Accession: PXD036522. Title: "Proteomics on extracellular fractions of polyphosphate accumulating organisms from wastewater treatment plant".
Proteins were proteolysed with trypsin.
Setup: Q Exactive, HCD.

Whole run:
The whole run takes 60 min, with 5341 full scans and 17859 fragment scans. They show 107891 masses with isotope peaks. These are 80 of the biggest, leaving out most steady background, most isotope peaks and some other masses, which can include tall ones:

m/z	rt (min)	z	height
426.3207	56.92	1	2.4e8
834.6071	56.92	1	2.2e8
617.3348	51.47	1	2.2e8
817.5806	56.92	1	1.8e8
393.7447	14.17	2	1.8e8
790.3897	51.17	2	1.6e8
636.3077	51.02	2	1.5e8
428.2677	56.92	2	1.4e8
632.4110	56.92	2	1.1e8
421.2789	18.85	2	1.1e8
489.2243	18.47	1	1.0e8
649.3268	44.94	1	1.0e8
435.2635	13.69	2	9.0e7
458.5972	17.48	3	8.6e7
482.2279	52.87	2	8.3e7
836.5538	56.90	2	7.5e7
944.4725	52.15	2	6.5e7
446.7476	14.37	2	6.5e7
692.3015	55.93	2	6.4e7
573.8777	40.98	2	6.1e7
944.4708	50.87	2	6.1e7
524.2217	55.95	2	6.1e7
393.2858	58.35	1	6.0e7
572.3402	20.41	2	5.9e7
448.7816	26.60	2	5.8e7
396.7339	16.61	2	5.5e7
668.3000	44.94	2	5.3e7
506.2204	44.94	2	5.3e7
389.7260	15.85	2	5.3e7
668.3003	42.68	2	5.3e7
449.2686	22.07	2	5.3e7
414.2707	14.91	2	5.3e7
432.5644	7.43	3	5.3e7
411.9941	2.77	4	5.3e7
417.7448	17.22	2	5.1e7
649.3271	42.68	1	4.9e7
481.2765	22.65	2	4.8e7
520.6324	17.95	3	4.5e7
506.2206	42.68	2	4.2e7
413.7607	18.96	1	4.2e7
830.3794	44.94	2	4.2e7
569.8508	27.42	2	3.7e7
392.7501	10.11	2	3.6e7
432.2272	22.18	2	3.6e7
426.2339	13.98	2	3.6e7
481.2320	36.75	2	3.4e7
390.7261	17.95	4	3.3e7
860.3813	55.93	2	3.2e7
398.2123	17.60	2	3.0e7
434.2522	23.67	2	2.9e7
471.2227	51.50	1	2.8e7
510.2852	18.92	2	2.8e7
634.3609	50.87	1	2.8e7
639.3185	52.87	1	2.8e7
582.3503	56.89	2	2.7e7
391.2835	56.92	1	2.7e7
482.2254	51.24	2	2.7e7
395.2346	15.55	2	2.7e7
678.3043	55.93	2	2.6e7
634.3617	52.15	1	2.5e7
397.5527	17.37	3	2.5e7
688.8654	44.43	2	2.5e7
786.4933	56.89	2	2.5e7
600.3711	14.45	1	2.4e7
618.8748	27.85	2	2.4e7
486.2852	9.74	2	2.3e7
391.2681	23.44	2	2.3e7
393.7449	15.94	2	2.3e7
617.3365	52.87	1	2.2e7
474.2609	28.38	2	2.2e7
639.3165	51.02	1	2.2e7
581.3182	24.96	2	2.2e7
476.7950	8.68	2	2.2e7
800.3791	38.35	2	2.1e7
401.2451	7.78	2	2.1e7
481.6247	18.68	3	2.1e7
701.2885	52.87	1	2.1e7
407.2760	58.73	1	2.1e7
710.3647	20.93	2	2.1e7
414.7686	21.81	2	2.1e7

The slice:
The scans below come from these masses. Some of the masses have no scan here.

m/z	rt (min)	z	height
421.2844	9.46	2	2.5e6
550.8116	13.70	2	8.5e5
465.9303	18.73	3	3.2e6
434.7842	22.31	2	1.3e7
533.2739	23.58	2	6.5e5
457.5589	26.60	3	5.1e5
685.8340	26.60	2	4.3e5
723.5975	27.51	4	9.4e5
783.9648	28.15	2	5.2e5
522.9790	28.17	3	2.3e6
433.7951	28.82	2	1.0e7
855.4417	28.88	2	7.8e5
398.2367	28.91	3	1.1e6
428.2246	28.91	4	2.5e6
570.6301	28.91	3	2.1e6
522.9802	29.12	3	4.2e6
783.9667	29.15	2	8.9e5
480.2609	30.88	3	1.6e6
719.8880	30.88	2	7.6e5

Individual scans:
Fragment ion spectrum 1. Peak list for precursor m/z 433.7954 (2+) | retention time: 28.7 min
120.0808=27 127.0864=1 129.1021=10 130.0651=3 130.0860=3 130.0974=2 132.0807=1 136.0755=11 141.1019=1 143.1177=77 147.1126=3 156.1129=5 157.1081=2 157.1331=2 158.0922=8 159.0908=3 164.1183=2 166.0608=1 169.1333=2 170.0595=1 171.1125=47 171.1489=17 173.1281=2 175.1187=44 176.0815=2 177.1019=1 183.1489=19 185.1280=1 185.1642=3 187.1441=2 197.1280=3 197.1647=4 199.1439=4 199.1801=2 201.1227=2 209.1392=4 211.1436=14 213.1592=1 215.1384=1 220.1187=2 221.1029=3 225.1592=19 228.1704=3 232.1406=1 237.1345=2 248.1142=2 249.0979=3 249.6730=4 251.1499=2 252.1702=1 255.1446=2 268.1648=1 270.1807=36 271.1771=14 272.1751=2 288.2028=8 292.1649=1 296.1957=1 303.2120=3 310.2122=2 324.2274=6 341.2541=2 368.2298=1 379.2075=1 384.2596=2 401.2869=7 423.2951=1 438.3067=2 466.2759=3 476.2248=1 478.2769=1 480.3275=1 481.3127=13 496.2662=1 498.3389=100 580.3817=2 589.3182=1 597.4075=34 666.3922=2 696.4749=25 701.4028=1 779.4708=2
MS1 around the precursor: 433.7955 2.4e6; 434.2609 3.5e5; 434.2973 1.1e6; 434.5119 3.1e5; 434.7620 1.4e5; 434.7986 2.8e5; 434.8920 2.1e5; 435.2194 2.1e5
Assignment: GLVVPIIR, probability 65%; else GLVVPILR, probability 35%
Peaks accounted for (top candidate): {"143.1177": "a2", "157.1081": "y1-18", "158.0922": "y1-17", "169.1333": "internal VP-28", "171.1125": "b2", "171.1489": "internal VV-28", "175.1187": "y1", "183.1489": "internal PI-28", "185.1642": "internal LV-28", "197.1280": "internal VP", "199.1439": "internal VV", "211.1436": "internal PI", "213.1592": "internal LV", "249.6730": "y4^2", "252.1702": "b3-18", "270.1807": "b3", "271.1771": "y2-17", "288.2028": "y2", "296.1957": "internal VVP", "310.2122": "internal VPI", "324.2274": "internal PII", "384.2596": "y3-17", "401.2869": "y3", "423.2951": "internal VPII", "480.3275": "y4-18", "481.3127": "y4-17", "498.3389": "y4", "580.3817": "y5-17", "597.4075": "y5", "696.4749": "y6"}

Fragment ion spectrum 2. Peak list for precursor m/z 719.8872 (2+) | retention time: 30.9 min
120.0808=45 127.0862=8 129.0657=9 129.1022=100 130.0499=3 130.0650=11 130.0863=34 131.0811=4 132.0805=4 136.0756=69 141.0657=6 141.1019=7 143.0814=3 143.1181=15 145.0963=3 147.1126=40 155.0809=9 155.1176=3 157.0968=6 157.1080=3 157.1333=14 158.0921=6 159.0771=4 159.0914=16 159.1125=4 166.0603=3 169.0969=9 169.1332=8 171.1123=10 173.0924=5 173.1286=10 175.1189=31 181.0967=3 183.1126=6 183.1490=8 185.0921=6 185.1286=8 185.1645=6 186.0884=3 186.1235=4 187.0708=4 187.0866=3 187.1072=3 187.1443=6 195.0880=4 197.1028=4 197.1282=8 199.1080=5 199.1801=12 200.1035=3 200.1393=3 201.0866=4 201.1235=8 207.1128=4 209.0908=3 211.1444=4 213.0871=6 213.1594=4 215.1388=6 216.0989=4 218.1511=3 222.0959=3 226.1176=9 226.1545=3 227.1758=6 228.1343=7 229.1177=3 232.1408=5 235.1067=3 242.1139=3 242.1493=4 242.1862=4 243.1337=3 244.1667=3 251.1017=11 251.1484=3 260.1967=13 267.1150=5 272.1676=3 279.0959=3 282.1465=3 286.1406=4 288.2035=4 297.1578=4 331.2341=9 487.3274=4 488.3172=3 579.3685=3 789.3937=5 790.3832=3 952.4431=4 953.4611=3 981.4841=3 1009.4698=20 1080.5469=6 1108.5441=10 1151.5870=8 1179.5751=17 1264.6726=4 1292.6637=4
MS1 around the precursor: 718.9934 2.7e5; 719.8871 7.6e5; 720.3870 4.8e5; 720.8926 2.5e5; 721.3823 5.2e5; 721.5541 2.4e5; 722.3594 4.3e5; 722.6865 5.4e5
Assignment: GRDFLEAYGVAIK, probability 98%
Peaks accounted for: {"120.0808": "Imm-F", "129.1022": "y1-18", "130.0863": "y1-17", "136.0756": "Imm-Y", "147.1126": "y1", "197.1028": "b2-17", "228.1343": "internal GVA", "242.1862": "y2-18", "260.1967": "y2", "331.2341": "y3", "487.3274": "y5", "789.3937": "b7", "952.4431": "b8", "981.4841": "a9", "1009.4698": "b9", "1080.5469": "a10", "1108.5441": "b10", "1151.5870": "a11", "1179.5751": "b11", "1264.6726": "a12", "1292.6637": "b12"}

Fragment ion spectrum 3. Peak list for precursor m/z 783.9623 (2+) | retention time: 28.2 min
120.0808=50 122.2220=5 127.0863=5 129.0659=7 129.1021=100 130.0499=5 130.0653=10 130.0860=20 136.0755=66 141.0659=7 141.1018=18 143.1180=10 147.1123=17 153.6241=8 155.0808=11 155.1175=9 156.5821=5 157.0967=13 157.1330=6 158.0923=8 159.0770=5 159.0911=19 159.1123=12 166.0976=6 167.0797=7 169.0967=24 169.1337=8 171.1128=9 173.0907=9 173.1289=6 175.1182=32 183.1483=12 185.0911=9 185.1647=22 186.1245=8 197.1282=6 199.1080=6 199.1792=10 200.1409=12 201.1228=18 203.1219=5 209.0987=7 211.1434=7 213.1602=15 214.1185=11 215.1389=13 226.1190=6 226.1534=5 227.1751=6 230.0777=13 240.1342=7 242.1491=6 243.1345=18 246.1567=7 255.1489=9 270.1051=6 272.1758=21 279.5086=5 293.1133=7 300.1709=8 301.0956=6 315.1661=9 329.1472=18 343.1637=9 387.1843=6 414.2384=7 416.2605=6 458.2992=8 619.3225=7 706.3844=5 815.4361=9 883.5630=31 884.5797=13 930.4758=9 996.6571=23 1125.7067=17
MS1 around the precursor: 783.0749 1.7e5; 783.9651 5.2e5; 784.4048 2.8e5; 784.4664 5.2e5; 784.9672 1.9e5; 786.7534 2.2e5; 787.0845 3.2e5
Assignment: VGGDLEIVGIRPTLK, probability 99%
Peaks accounted for: {"129.1021": "a2", "130.0860": "y1-17", "147.1123": "y1", "157.0967": "b2", "186.1245": "a3", "214.1185": "b3", "230.0777": "internal GGD", "329.1472": "b4", "343.1637": "internal GGDL", "458.2992": "y4", "883.5630": "y8", "996.6571": "y9", "1125.7067": "y10"}

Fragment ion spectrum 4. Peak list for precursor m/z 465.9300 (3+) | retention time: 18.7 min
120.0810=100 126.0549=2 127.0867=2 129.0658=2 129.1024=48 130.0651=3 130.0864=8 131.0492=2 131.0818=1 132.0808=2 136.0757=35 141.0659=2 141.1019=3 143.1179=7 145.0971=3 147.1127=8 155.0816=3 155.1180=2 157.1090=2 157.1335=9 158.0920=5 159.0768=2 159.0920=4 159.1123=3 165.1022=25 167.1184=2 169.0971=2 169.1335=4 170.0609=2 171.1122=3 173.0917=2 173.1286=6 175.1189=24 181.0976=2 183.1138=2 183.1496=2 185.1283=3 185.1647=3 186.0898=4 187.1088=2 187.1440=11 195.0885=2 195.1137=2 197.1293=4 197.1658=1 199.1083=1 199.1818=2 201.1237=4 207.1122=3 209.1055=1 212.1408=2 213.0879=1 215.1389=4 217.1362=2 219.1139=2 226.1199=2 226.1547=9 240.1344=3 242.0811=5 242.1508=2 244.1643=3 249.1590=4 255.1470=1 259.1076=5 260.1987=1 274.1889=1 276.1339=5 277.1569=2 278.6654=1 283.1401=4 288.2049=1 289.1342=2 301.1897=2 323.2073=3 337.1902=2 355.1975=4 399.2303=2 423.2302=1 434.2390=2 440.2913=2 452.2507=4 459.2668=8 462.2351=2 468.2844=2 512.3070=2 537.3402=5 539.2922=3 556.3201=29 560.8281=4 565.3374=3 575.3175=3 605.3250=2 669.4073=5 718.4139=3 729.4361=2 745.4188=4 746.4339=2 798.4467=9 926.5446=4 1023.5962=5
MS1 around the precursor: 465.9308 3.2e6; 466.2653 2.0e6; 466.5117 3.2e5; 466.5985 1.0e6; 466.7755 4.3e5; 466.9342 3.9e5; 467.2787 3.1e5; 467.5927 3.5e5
Assignment: FQPPKEIPGQVR, probability 99%
Peaks accounted for: {"120.0810": "Imm-F", "157.1090": "y1-18", "158.0920": "y1-17", "175.1189": "y1", "259.1076": "b2-17", "274.1889": "y2", "276.1339": "b2", "278.6654": "y5^2", "283.1401": "internal PGQ", "323.2073": "internal PPK", "337.1902": "internal PKE-18", "355.1975": "internal PKE", "452.2507": "internal PPKE", "459.2668": "y4", "468.2844": "internal PKEI", "512.3070": "y9^2", "539.2922": "y5-17", "556.3201": "y5", "560.8281": "y10^2", "565.3374": "internal PPKEI", "669.4073": "y6", "798.4467": "y7", "926.5446": "y8", "1023.5962": "y9"}

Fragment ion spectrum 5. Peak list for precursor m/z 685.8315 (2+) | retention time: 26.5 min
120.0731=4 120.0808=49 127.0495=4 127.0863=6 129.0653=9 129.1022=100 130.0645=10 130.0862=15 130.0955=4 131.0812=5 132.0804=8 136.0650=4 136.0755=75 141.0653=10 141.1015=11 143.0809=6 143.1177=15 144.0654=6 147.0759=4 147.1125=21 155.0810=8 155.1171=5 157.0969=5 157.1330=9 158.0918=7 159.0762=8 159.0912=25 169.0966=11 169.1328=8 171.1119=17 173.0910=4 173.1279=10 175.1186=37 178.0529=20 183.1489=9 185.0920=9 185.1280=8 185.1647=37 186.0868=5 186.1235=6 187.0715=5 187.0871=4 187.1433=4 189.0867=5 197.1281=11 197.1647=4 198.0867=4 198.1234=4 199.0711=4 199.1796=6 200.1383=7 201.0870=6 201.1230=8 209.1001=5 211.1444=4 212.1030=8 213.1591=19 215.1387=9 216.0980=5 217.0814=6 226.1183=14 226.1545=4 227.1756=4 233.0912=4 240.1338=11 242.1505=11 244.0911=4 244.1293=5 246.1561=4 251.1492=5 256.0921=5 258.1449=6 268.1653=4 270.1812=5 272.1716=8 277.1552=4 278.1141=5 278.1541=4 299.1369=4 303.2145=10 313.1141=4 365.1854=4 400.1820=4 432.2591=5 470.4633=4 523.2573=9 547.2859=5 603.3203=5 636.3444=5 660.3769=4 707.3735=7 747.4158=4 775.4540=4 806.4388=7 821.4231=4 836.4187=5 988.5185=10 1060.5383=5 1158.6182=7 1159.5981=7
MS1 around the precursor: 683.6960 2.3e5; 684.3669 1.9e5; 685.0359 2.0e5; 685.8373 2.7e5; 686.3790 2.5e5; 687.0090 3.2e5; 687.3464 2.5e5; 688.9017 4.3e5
Assignment: DTGGYAVALASSMK, probability 90%
Peaks accounted for: {"129.1022": "y1-18", "130.0862": "y1-17", "136.0755": "Imm-Y", "147.1125": "y1", "189.0867": "a2", "199.0711": "b2-18", "217.0814": "b2", "256.0921": "b3-18", "278.1541": "y2", "313.1141": "b4-18", "365.1854": "y3", "523.2573": "y5", "636.3444": "y6", "707.3735": "y7", "806.4388": "y8"}

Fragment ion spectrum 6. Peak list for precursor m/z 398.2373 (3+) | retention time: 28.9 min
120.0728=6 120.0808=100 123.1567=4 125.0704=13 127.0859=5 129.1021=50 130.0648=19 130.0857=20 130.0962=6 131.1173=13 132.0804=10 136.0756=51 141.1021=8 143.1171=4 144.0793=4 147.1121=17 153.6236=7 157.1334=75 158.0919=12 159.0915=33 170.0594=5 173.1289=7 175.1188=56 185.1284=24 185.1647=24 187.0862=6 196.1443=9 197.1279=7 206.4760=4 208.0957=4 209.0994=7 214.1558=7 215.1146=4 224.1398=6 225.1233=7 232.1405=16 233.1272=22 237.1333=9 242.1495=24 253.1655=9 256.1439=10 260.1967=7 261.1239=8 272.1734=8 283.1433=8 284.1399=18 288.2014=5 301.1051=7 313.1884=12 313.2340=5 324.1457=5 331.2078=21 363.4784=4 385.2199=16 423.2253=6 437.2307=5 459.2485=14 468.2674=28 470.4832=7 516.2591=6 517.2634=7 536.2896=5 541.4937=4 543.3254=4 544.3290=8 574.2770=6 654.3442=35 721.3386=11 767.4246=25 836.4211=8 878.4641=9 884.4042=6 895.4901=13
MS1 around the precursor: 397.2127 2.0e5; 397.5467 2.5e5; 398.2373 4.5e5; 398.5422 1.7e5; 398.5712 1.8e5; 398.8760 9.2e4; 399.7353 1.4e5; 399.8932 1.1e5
Assignment: IAIQLWHVGR, probability 99%
Peaks accounted for: {"157.1334": "a2", "158.0919": "y1-17", "159.0915": "Imm-W", "175.1188": "y1", "185.1284": "b2", "215.1146": "y2-17", "232.1405": "y2", "313.1884": "internal AIQ", "331.2078": "y3", "437.2307": "internal LWH", "468.2674": "y4", "654.3442": "y5", "767.4246": "y6", "878.4641": "y7-17", "895.4901": "y7"}

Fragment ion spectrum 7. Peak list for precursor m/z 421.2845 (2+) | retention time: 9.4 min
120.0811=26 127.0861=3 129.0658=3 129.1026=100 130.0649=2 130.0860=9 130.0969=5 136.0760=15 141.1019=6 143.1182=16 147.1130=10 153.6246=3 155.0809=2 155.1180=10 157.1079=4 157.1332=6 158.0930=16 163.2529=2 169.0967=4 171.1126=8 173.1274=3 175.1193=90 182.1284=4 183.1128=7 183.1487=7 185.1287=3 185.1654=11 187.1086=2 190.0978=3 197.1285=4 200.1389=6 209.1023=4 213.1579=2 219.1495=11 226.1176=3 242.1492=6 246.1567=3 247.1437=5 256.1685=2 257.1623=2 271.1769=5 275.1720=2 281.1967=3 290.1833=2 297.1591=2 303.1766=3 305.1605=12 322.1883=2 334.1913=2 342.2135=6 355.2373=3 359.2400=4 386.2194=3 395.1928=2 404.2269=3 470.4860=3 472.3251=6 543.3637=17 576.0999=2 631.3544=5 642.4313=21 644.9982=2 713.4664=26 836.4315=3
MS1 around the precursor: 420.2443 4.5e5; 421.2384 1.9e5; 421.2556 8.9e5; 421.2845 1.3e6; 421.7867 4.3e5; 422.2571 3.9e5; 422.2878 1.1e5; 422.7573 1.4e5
Assignment: KAVAIALR, probability 99%
Peaks accounted for: {"157.1079": "y1-18", "158.0930": "y1-17", "175.1193": "y1", "182.1284": "b2-18", "183.1128": "b2-17", "200.1389": "b2", "242.1492": "internal AVA", "256.1685": "internal AIA", "271.1769": "y2-17", "281.1967": "b3-18", "342.2135": "y3-17", "355.2373": "internal AVAI", "359.2400": "y3", "472.3251": "y4", "543.3637": "y5", "642.4313": "y6", "713.4664": "y7"}

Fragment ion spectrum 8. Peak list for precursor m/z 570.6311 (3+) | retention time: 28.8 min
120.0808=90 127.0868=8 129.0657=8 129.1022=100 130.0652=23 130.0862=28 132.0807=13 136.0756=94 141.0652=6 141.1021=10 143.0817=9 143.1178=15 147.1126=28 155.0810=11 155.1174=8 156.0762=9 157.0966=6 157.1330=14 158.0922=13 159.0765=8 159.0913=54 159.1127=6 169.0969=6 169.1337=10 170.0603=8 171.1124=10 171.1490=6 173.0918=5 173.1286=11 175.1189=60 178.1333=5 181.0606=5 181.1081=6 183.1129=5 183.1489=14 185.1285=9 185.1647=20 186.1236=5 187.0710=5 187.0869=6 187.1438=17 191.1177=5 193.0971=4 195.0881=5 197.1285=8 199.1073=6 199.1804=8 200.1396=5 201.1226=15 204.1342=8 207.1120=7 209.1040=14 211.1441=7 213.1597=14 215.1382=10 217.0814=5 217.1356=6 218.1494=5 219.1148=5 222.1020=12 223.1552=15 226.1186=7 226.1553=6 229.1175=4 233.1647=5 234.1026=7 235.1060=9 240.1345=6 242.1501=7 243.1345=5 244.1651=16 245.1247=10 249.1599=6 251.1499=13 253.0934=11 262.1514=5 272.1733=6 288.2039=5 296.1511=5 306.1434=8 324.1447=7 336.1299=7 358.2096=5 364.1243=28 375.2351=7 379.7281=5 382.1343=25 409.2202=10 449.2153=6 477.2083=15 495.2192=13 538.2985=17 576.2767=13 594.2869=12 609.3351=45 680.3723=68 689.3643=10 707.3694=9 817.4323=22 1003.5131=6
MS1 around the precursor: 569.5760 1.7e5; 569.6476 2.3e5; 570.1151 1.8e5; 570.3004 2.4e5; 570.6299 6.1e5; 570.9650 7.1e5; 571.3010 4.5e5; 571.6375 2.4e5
Assignment: EDHLVLWHAAYLSR, probability 99%
Peaks accounted for: {"136.0756": "Imm-Y", "158.0922": "y1-17", "159.0913": "Imm-W", "175.1189": "y1", "217.0814": "a2", "245.1247": "y2-17", "262.1514": "y2", "306.1434": "internal AAY", "358.2096": "y3-17", "364.1243": "b3-18", "375.2351": "y3", "382.1343": "b3", "409.2202": "y7^2", "477.2083": "b4-18", "495.2192": "b4", "538.2985": "y4", "576.2767": "b5-18", "594.2869": "b5", "609.3351": "y5", "680.3723": "y6", "689.3643": "b6-18", "707.3694": "b6", "817.4323": "y7", "1003.5131": "y8"}

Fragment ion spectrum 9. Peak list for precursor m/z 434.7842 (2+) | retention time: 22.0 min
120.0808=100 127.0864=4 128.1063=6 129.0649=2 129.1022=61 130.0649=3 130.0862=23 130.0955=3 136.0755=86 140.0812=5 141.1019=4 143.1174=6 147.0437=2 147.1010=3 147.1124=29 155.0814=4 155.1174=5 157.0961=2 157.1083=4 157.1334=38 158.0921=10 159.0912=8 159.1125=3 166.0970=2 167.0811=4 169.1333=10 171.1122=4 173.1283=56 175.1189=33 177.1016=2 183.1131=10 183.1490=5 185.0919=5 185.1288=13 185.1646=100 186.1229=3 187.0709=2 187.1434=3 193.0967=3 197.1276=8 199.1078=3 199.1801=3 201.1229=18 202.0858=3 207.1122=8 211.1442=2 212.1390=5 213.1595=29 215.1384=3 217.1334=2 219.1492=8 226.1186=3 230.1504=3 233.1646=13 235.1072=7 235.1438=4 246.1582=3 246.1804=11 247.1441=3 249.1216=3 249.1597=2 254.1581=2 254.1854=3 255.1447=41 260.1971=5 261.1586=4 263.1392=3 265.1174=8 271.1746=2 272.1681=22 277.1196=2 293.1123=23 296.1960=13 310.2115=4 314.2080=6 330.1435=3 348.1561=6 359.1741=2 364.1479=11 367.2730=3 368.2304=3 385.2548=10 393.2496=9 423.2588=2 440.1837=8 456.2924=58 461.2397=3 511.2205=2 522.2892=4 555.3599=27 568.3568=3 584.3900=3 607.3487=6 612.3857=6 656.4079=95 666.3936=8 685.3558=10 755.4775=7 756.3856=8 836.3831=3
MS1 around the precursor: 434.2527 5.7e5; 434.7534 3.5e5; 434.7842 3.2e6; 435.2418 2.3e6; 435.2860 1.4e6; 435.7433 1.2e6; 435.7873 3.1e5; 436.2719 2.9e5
Assignment: LVTVALPR, probability 99%
Peaks accounted for: {"157.1083": "y1-18", "158.0921": "y1-17", "175.1189": "y1", "185.1646": "a2", "213.1595": "b2", "255.1447": "y2-17", "272.1681": "y2", "296.1960": "b3-18", "314.2080": "b3", "368.2304": "y3-17", "385.2548": "y3", "456.2924": "y4", "555.3599": "y5", "656.4079": "y6", "755.4775": "y7"}

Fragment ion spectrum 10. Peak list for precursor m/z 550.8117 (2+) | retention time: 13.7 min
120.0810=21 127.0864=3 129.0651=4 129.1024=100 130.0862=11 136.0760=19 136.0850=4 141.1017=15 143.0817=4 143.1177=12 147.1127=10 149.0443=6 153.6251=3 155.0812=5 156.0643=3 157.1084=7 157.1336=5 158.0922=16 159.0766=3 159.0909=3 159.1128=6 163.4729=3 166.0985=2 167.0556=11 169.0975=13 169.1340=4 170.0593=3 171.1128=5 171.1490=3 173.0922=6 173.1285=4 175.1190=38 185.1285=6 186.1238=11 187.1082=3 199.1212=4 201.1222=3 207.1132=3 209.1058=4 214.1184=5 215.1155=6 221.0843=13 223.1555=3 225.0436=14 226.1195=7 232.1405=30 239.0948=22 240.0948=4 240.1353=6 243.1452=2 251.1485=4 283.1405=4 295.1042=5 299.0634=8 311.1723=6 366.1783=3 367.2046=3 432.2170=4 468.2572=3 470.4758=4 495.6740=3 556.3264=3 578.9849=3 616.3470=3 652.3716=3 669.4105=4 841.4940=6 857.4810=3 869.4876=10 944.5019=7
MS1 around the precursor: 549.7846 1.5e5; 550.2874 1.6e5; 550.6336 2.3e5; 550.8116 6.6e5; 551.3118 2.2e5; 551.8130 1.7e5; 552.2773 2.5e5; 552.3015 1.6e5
Assignment: RSLQALAEGR, probability 80%; else RSIQALAEGR, probability 15%
Peaks accounted for (top candidate): {"157.1084": "y1-18", "158.0922": "y1-17", "175.1190": "y1", "215.1155": "y2-17", "232.1405": "y2", "432.2170": "y4", "468.2572": "b4-17", "556.3264": "b5", "616.3470": "y6", "652.3716": "b6-17", "669.4105": "b6", "841.4940": "a8", "857.4810": "y8", "869.4876": "b8", "944.5019": "y9"}

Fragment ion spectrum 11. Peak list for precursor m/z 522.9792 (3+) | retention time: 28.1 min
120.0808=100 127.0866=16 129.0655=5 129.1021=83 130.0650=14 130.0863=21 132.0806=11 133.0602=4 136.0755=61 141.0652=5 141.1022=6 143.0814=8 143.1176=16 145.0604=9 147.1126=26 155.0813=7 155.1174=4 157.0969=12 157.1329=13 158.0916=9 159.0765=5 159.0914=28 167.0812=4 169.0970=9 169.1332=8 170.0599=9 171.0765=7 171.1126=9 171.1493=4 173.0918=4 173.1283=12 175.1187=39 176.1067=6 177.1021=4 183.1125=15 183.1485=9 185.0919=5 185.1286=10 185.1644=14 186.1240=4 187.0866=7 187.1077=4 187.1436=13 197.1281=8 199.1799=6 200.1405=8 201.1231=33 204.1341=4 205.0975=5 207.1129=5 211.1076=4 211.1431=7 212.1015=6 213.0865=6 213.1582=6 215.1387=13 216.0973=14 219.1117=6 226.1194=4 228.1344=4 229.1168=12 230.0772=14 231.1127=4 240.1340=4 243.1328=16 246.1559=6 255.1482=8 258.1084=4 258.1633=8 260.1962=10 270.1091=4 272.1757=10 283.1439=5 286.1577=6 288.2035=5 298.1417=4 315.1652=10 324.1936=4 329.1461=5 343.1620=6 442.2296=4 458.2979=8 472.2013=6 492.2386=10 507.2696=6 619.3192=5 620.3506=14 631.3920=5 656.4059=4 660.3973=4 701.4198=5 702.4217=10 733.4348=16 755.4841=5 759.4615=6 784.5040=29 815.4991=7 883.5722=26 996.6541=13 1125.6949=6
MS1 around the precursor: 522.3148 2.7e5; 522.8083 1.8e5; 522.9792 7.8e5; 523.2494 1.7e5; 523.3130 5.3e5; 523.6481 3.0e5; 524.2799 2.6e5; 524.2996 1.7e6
The same neutral mass as scan 3, at another charge and at about the same time. The peaks in common include scan 3's b2, b4, y1, y4, y8, y9 and y10.
Assignment: VGGDLEIVGIRPTLK, probability 99%
Peaks accounted for: {"129.1021": "a2", "130.0863": "y1-17", "147.1126": "y1", "157.0969": "b2", "186.1240": "a3", "230.0772": "internal GGD", "260.1962": "y2", "329.1461": "b4", "343.1620": "internal GGDL", "442.2296": "b5", "458.2979": "y4", "784.5040": "y7", "883.5722": "y8", "996.6541": "y9", "1125.6949": "y10"}

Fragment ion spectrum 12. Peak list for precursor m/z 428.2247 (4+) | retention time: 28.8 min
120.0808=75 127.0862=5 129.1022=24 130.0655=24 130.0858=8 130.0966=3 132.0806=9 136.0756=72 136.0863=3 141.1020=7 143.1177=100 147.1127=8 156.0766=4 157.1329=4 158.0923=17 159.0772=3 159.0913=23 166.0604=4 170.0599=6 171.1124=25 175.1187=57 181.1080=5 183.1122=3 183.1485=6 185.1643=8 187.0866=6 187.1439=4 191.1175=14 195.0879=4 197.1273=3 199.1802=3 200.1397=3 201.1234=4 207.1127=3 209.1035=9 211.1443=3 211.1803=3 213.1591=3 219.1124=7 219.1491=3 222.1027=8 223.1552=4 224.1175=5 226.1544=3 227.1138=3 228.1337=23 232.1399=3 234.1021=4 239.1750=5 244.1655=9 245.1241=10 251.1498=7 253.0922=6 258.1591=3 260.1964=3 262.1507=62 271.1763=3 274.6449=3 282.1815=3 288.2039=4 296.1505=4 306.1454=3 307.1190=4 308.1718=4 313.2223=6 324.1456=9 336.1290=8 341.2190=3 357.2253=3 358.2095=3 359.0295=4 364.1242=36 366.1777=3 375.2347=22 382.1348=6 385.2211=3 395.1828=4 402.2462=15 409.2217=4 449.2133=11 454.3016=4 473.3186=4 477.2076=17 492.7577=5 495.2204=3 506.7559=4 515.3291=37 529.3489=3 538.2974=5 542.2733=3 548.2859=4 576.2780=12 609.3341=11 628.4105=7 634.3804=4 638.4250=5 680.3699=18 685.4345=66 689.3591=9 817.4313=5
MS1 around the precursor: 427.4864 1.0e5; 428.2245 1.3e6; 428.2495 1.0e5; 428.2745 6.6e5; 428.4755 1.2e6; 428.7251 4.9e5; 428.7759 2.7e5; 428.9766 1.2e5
Same neutral mass as scan 8, at another charge and at about the same time. The peaks in common include scan 8's y1, y2, y3, y4, y5, y6, y7 and y7^2.
Assignment: EDHLVLWHAAYLSR, probability 99%
Peaks accounted for: {"136.0756": "Imm-Y", "158.0923": "y1-17", "159.0913": "Imm-W", "175.1187": "y1", "245.1241": "y2-17", "262.1507": "y2", "306.1454": "internal AAY", "357.2253": "y3-18", "358.2095": "y3-17", "364.1242": "b3-18", "366.1777": "internal DHL", "375.2347": "y3", "382.1348": "b3", "395.1828": "internal WHA", "409.2217": "y7^2", "477.2076": "b4-18", "495.2204": "b4", "506.7559": "b8-18^2", "538.2974": "y4", "542.2733": "b9-18^2", "576.2780": "b5-18", "609.3341": "y5", "680.3699": "y6", "689.3591": "b6-18", "817.4313": "y7"}

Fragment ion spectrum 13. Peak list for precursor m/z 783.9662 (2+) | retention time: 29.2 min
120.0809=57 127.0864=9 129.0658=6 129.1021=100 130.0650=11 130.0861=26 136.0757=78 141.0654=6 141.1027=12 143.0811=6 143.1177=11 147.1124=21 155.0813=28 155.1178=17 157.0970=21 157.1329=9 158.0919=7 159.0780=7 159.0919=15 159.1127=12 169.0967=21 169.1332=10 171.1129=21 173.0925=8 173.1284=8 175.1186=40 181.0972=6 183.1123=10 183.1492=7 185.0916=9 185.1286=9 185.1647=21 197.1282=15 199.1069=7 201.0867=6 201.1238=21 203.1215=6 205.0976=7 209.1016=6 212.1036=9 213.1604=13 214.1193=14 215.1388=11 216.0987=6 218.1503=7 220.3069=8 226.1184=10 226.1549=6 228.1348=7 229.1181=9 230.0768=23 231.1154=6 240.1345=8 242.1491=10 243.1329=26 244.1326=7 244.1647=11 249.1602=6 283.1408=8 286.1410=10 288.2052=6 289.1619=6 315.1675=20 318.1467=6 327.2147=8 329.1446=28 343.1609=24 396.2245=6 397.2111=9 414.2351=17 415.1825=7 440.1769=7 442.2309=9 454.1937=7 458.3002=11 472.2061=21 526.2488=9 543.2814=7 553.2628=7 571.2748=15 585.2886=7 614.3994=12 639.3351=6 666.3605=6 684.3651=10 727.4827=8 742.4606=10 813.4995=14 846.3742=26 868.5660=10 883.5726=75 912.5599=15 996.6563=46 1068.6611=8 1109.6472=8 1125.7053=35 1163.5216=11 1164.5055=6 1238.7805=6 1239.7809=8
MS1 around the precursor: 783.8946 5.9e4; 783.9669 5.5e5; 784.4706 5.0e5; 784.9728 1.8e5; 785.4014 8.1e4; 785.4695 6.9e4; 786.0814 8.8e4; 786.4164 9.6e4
The same neutral mass as scan 11, in a different charge state. Shared peaks include that scan's b2, b4, b5, y1, y4, y8, y9 and y10.
Assignment: VGGDLEIVGIRPTLK, probability 99%
Peaks accounted for: {"129.1021": "a2", "130.0861": "y1-17", "147.1124": "y1", "157.0970": "b2", "214.1193": "b3", "230.0768": "internal GGD", "286.1410": "internal GDL", "327.2147": "internal GIR", "329.1446": "b4", "343.1609": "internal GGDL", "414.2351": "a5", "415.1825": "internal GDLE", "442.2309": "b5", "458.3002": "y4", "543.2814": "a6", "553.2628": "b6-18", "571.2748": "b6", "614.3994": "y5", "684.3651": "b7", "727.4827": "y6", "883.5726": "y8", "996.6563": "y9", "1109.6472": "b11", "1125.7053": "y10", "1238.7805": "y11", "1239.7809": "y11 13C"}

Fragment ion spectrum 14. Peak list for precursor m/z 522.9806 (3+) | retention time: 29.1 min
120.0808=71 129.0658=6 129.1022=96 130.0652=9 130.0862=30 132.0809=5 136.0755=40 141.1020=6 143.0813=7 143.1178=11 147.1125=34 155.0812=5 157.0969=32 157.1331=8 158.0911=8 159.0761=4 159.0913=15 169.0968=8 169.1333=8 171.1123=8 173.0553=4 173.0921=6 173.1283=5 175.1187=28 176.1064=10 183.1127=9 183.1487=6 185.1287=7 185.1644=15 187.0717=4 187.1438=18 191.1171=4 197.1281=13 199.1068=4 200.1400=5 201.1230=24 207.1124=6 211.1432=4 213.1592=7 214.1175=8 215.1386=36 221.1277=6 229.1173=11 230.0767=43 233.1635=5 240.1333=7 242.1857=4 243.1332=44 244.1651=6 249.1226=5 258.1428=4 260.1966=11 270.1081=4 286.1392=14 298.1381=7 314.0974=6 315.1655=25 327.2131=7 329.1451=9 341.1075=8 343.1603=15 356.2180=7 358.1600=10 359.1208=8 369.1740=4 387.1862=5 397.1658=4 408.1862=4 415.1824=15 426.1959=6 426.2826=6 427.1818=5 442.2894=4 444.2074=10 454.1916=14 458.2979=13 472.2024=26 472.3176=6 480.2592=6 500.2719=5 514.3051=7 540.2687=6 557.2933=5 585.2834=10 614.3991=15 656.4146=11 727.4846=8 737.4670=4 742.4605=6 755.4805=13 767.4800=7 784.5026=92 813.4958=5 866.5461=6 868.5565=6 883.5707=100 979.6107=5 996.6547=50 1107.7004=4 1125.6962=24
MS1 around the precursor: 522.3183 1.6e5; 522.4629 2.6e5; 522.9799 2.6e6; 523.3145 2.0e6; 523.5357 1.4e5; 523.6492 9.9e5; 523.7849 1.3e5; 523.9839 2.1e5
Same neutral mass as scan 13, in a different charge state and at about the same time. Shared peaks include that scan's b4, y1, y4, y5, y6, y8, y9 and y10.
Assignment: VGGDLEIVGIRPTLK, probability 99%
Peaks accounted for: {"129.1022": "a2", "130.0862": "y1-17", "147.1125": "y1", "157.0969": "b2", "214.1175": "b3", "230.0767": "internal GGD", "242.1857": "y2-18", "260.1966": "y2", "286.1392": "internal GDL", "327.2131": "internal GIR", "329.1451": "b4", "343.1603": "internal GGDL", "356.2180": "internal LEI", "358.1600": "internal DLE", "415.1824": "internal GDLE", "426.2826": "internal VGIR", "442.2894": "y8^2", "458.2979": "y4", "614.3991": "y5", "727.4846": "y6", "767.4800": "y7-17", "784.5026": "y7", "866.5461": "y8-17", "883.5707": "y8", "996.6547": "y9", "1125.6962": "y10"}

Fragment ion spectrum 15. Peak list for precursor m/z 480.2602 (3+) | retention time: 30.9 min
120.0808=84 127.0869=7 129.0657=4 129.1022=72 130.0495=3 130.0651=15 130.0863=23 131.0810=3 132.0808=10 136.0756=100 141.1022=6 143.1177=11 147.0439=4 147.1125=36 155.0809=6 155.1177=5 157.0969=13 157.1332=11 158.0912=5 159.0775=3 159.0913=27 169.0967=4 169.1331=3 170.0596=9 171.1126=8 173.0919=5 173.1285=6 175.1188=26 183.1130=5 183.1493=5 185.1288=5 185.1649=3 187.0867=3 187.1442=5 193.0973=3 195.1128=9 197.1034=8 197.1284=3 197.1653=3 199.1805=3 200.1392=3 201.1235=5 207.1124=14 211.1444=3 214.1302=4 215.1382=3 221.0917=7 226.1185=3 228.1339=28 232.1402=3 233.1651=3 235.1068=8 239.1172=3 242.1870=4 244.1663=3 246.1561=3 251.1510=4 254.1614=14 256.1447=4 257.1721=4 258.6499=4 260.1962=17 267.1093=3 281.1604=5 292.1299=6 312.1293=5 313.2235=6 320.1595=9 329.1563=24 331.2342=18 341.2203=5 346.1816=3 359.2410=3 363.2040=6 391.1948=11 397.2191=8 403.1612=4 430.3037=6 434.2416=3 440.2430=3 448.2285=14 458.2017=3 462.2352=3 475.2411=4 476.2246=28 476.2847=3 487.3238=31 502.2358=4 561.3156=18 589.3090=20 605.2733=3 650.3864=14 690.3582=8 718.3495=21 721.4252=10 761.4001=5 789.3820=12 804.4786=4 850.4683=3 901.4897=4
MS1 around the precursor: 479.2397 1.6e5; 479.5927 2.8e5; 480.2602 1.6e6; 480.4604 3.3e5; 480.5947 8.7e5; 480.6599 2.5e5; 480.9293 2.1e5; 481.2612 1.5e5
Same neutral mass as scan 2, in a different charge state and at about the same time. Shared peaks include scan 2's b7, y1, y2, y3 and y5.
Assignment: GRDFLEAYGVAIK, probability 99%
Peaks accounted for: {"120.0808": "Imm-F", "129.1022": "y1-18", "130.0863": "y1-17", "136.0756": "Imm-Y", "143.1177": "internal VA-28", "147.1125": "y1", "157.0969": "internal GV", "157.1332": "internal AI-28", "171.1126": "internal VA", "185.1288": "internal AI", "193.0973": "internal YG-28", "197.1034": "b2-17", "207.1124": "internal AY-28", "214.1302": "b2", "221.0917": "internal YG", "228.1339": "internal GVA", "235.1068": "internal AY", "242.1870": "y2-18", "244.1663": "y5^2", "260.1962": "y2", "292.1299": "internal AYG", "312.1293": "b3-17", "313.2235": "y3-18", "320.1595": "internal YGV", "329.1563": "b3", "331.2342": "y3", "341.2203": "internal GVAI", "391.1948": "internal AYGV", "430.3037": "y4", "448.2285": "a4", "476.2246": "b4", "487.3238": "y5", "561.3156": "a5", "589.3090": "b5", "650.3864": "y6", "690.3582": "a6", "718.3495": "b6", "721.4252": "y7", "789.3820": "b7", "850.4683": "y8"}

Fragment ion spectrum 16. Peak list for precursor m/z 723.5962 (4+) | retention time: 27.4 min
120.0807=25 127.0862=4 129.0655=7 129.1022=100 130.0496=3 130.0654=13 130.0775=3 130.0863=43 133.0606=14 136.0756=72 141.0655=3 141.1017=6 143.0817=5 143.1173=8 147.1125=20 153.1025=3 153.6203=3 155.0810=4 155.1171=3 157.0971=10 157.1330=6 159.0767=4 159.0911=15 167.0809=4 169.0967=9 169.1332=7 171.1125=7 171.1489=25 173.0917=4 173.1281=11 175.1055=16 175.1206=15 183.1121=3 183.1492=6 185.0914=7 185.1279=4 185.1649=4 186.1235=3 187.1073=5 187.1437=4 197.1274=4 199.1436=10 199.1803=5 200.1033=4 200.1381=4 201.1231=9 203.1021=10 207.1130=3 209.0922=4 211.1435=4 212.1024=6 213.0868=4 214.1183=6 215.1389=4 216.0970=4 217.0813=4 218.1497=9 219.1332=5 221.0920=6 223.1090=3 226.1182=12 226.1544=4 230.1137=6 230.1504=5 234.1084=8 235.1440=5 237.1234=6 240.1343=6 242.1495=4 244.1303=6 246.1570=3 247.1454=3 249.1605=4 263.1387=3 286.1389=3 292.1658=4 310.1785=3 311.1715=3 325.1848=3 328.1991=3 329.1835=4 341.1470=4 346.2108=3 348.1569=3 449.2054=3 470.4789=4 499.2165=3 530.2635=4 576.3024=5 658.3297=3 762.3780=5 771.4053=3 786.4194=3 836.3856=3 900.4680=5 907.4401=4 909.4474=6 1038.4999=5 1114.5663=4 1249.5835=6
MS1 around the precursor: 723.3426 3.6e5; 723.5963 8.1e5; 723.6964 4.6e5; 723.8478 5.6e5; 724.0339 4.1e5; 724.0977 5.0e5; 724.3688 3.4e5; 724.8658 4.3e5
Assignment: TTYKEFHQYSIDKPNEFWTEQAK picked at isotope +1, probability 85%; else TTYKEFHQ[Deamidated]YSIDKPNEFWTEQAK, probability 5%
Peaks accounted for (top candidate): {"120.0807": "Imm-F", "129.1022": "y1-18", "130.0863": "y1-17", "136.0756": "Imm-Y", "147.1125": "y1", "159.0911": "Imm-W", "175.1055": "a2", "185.0914": "b2-18", "200.1381": "y2-18", "201.1231": "y2-17", "203.1021": "b2", "218.1497": "y2", "328.1991": "y3-18", "329.1835": "y3-17", "341.1470": "internal PNE", "346.2108": "y3", "348.1569": "b3-18", "576.3024": "y5", "762.3780": "y6", "907.4401": "b7", "909.4474": "y7", "1038.4999": "y8", "1249.5835": "y10"}

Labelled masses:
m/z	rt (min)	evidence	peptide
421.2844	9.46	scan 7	KAVAIALR
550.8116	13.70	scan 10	RSLQALAEGR (I or L uncertain)
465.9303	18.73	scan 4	FQPPKEIPGQVR
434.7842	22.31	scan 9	LVTVALPR
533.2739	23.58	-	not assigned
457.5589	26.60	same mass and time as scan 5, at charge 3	DTGGYAVALASSMK
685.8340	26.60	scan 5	DTGGYAVALASSMK
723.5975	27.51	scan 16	TTYKEFHQYSIDKPNEFWTEQAK picked at isotope +1
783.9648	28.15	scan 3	VGGDLEIVGIRPTLK
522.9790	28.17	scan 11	VGGDLEIVGIRPTLK
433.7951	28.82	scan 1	GLVVPIIR (I or L uncertain)
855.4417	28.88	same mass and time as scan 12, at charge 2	EDHLVLWHAAYLSR
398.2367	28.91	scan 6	IAIQLWHVGR
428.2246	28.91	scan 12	EDHLVLWHAAYLSR
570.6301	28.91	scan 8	EDHLVLWHAAYLSR
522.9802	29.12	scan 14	VGGDLEIVGIRPTLK
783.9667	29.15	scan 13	VGGDLEIVGIRPTLK
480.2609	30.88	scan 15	GRDFLEAYGVAIK
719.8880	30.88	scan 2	GRDFLEAYGVAIK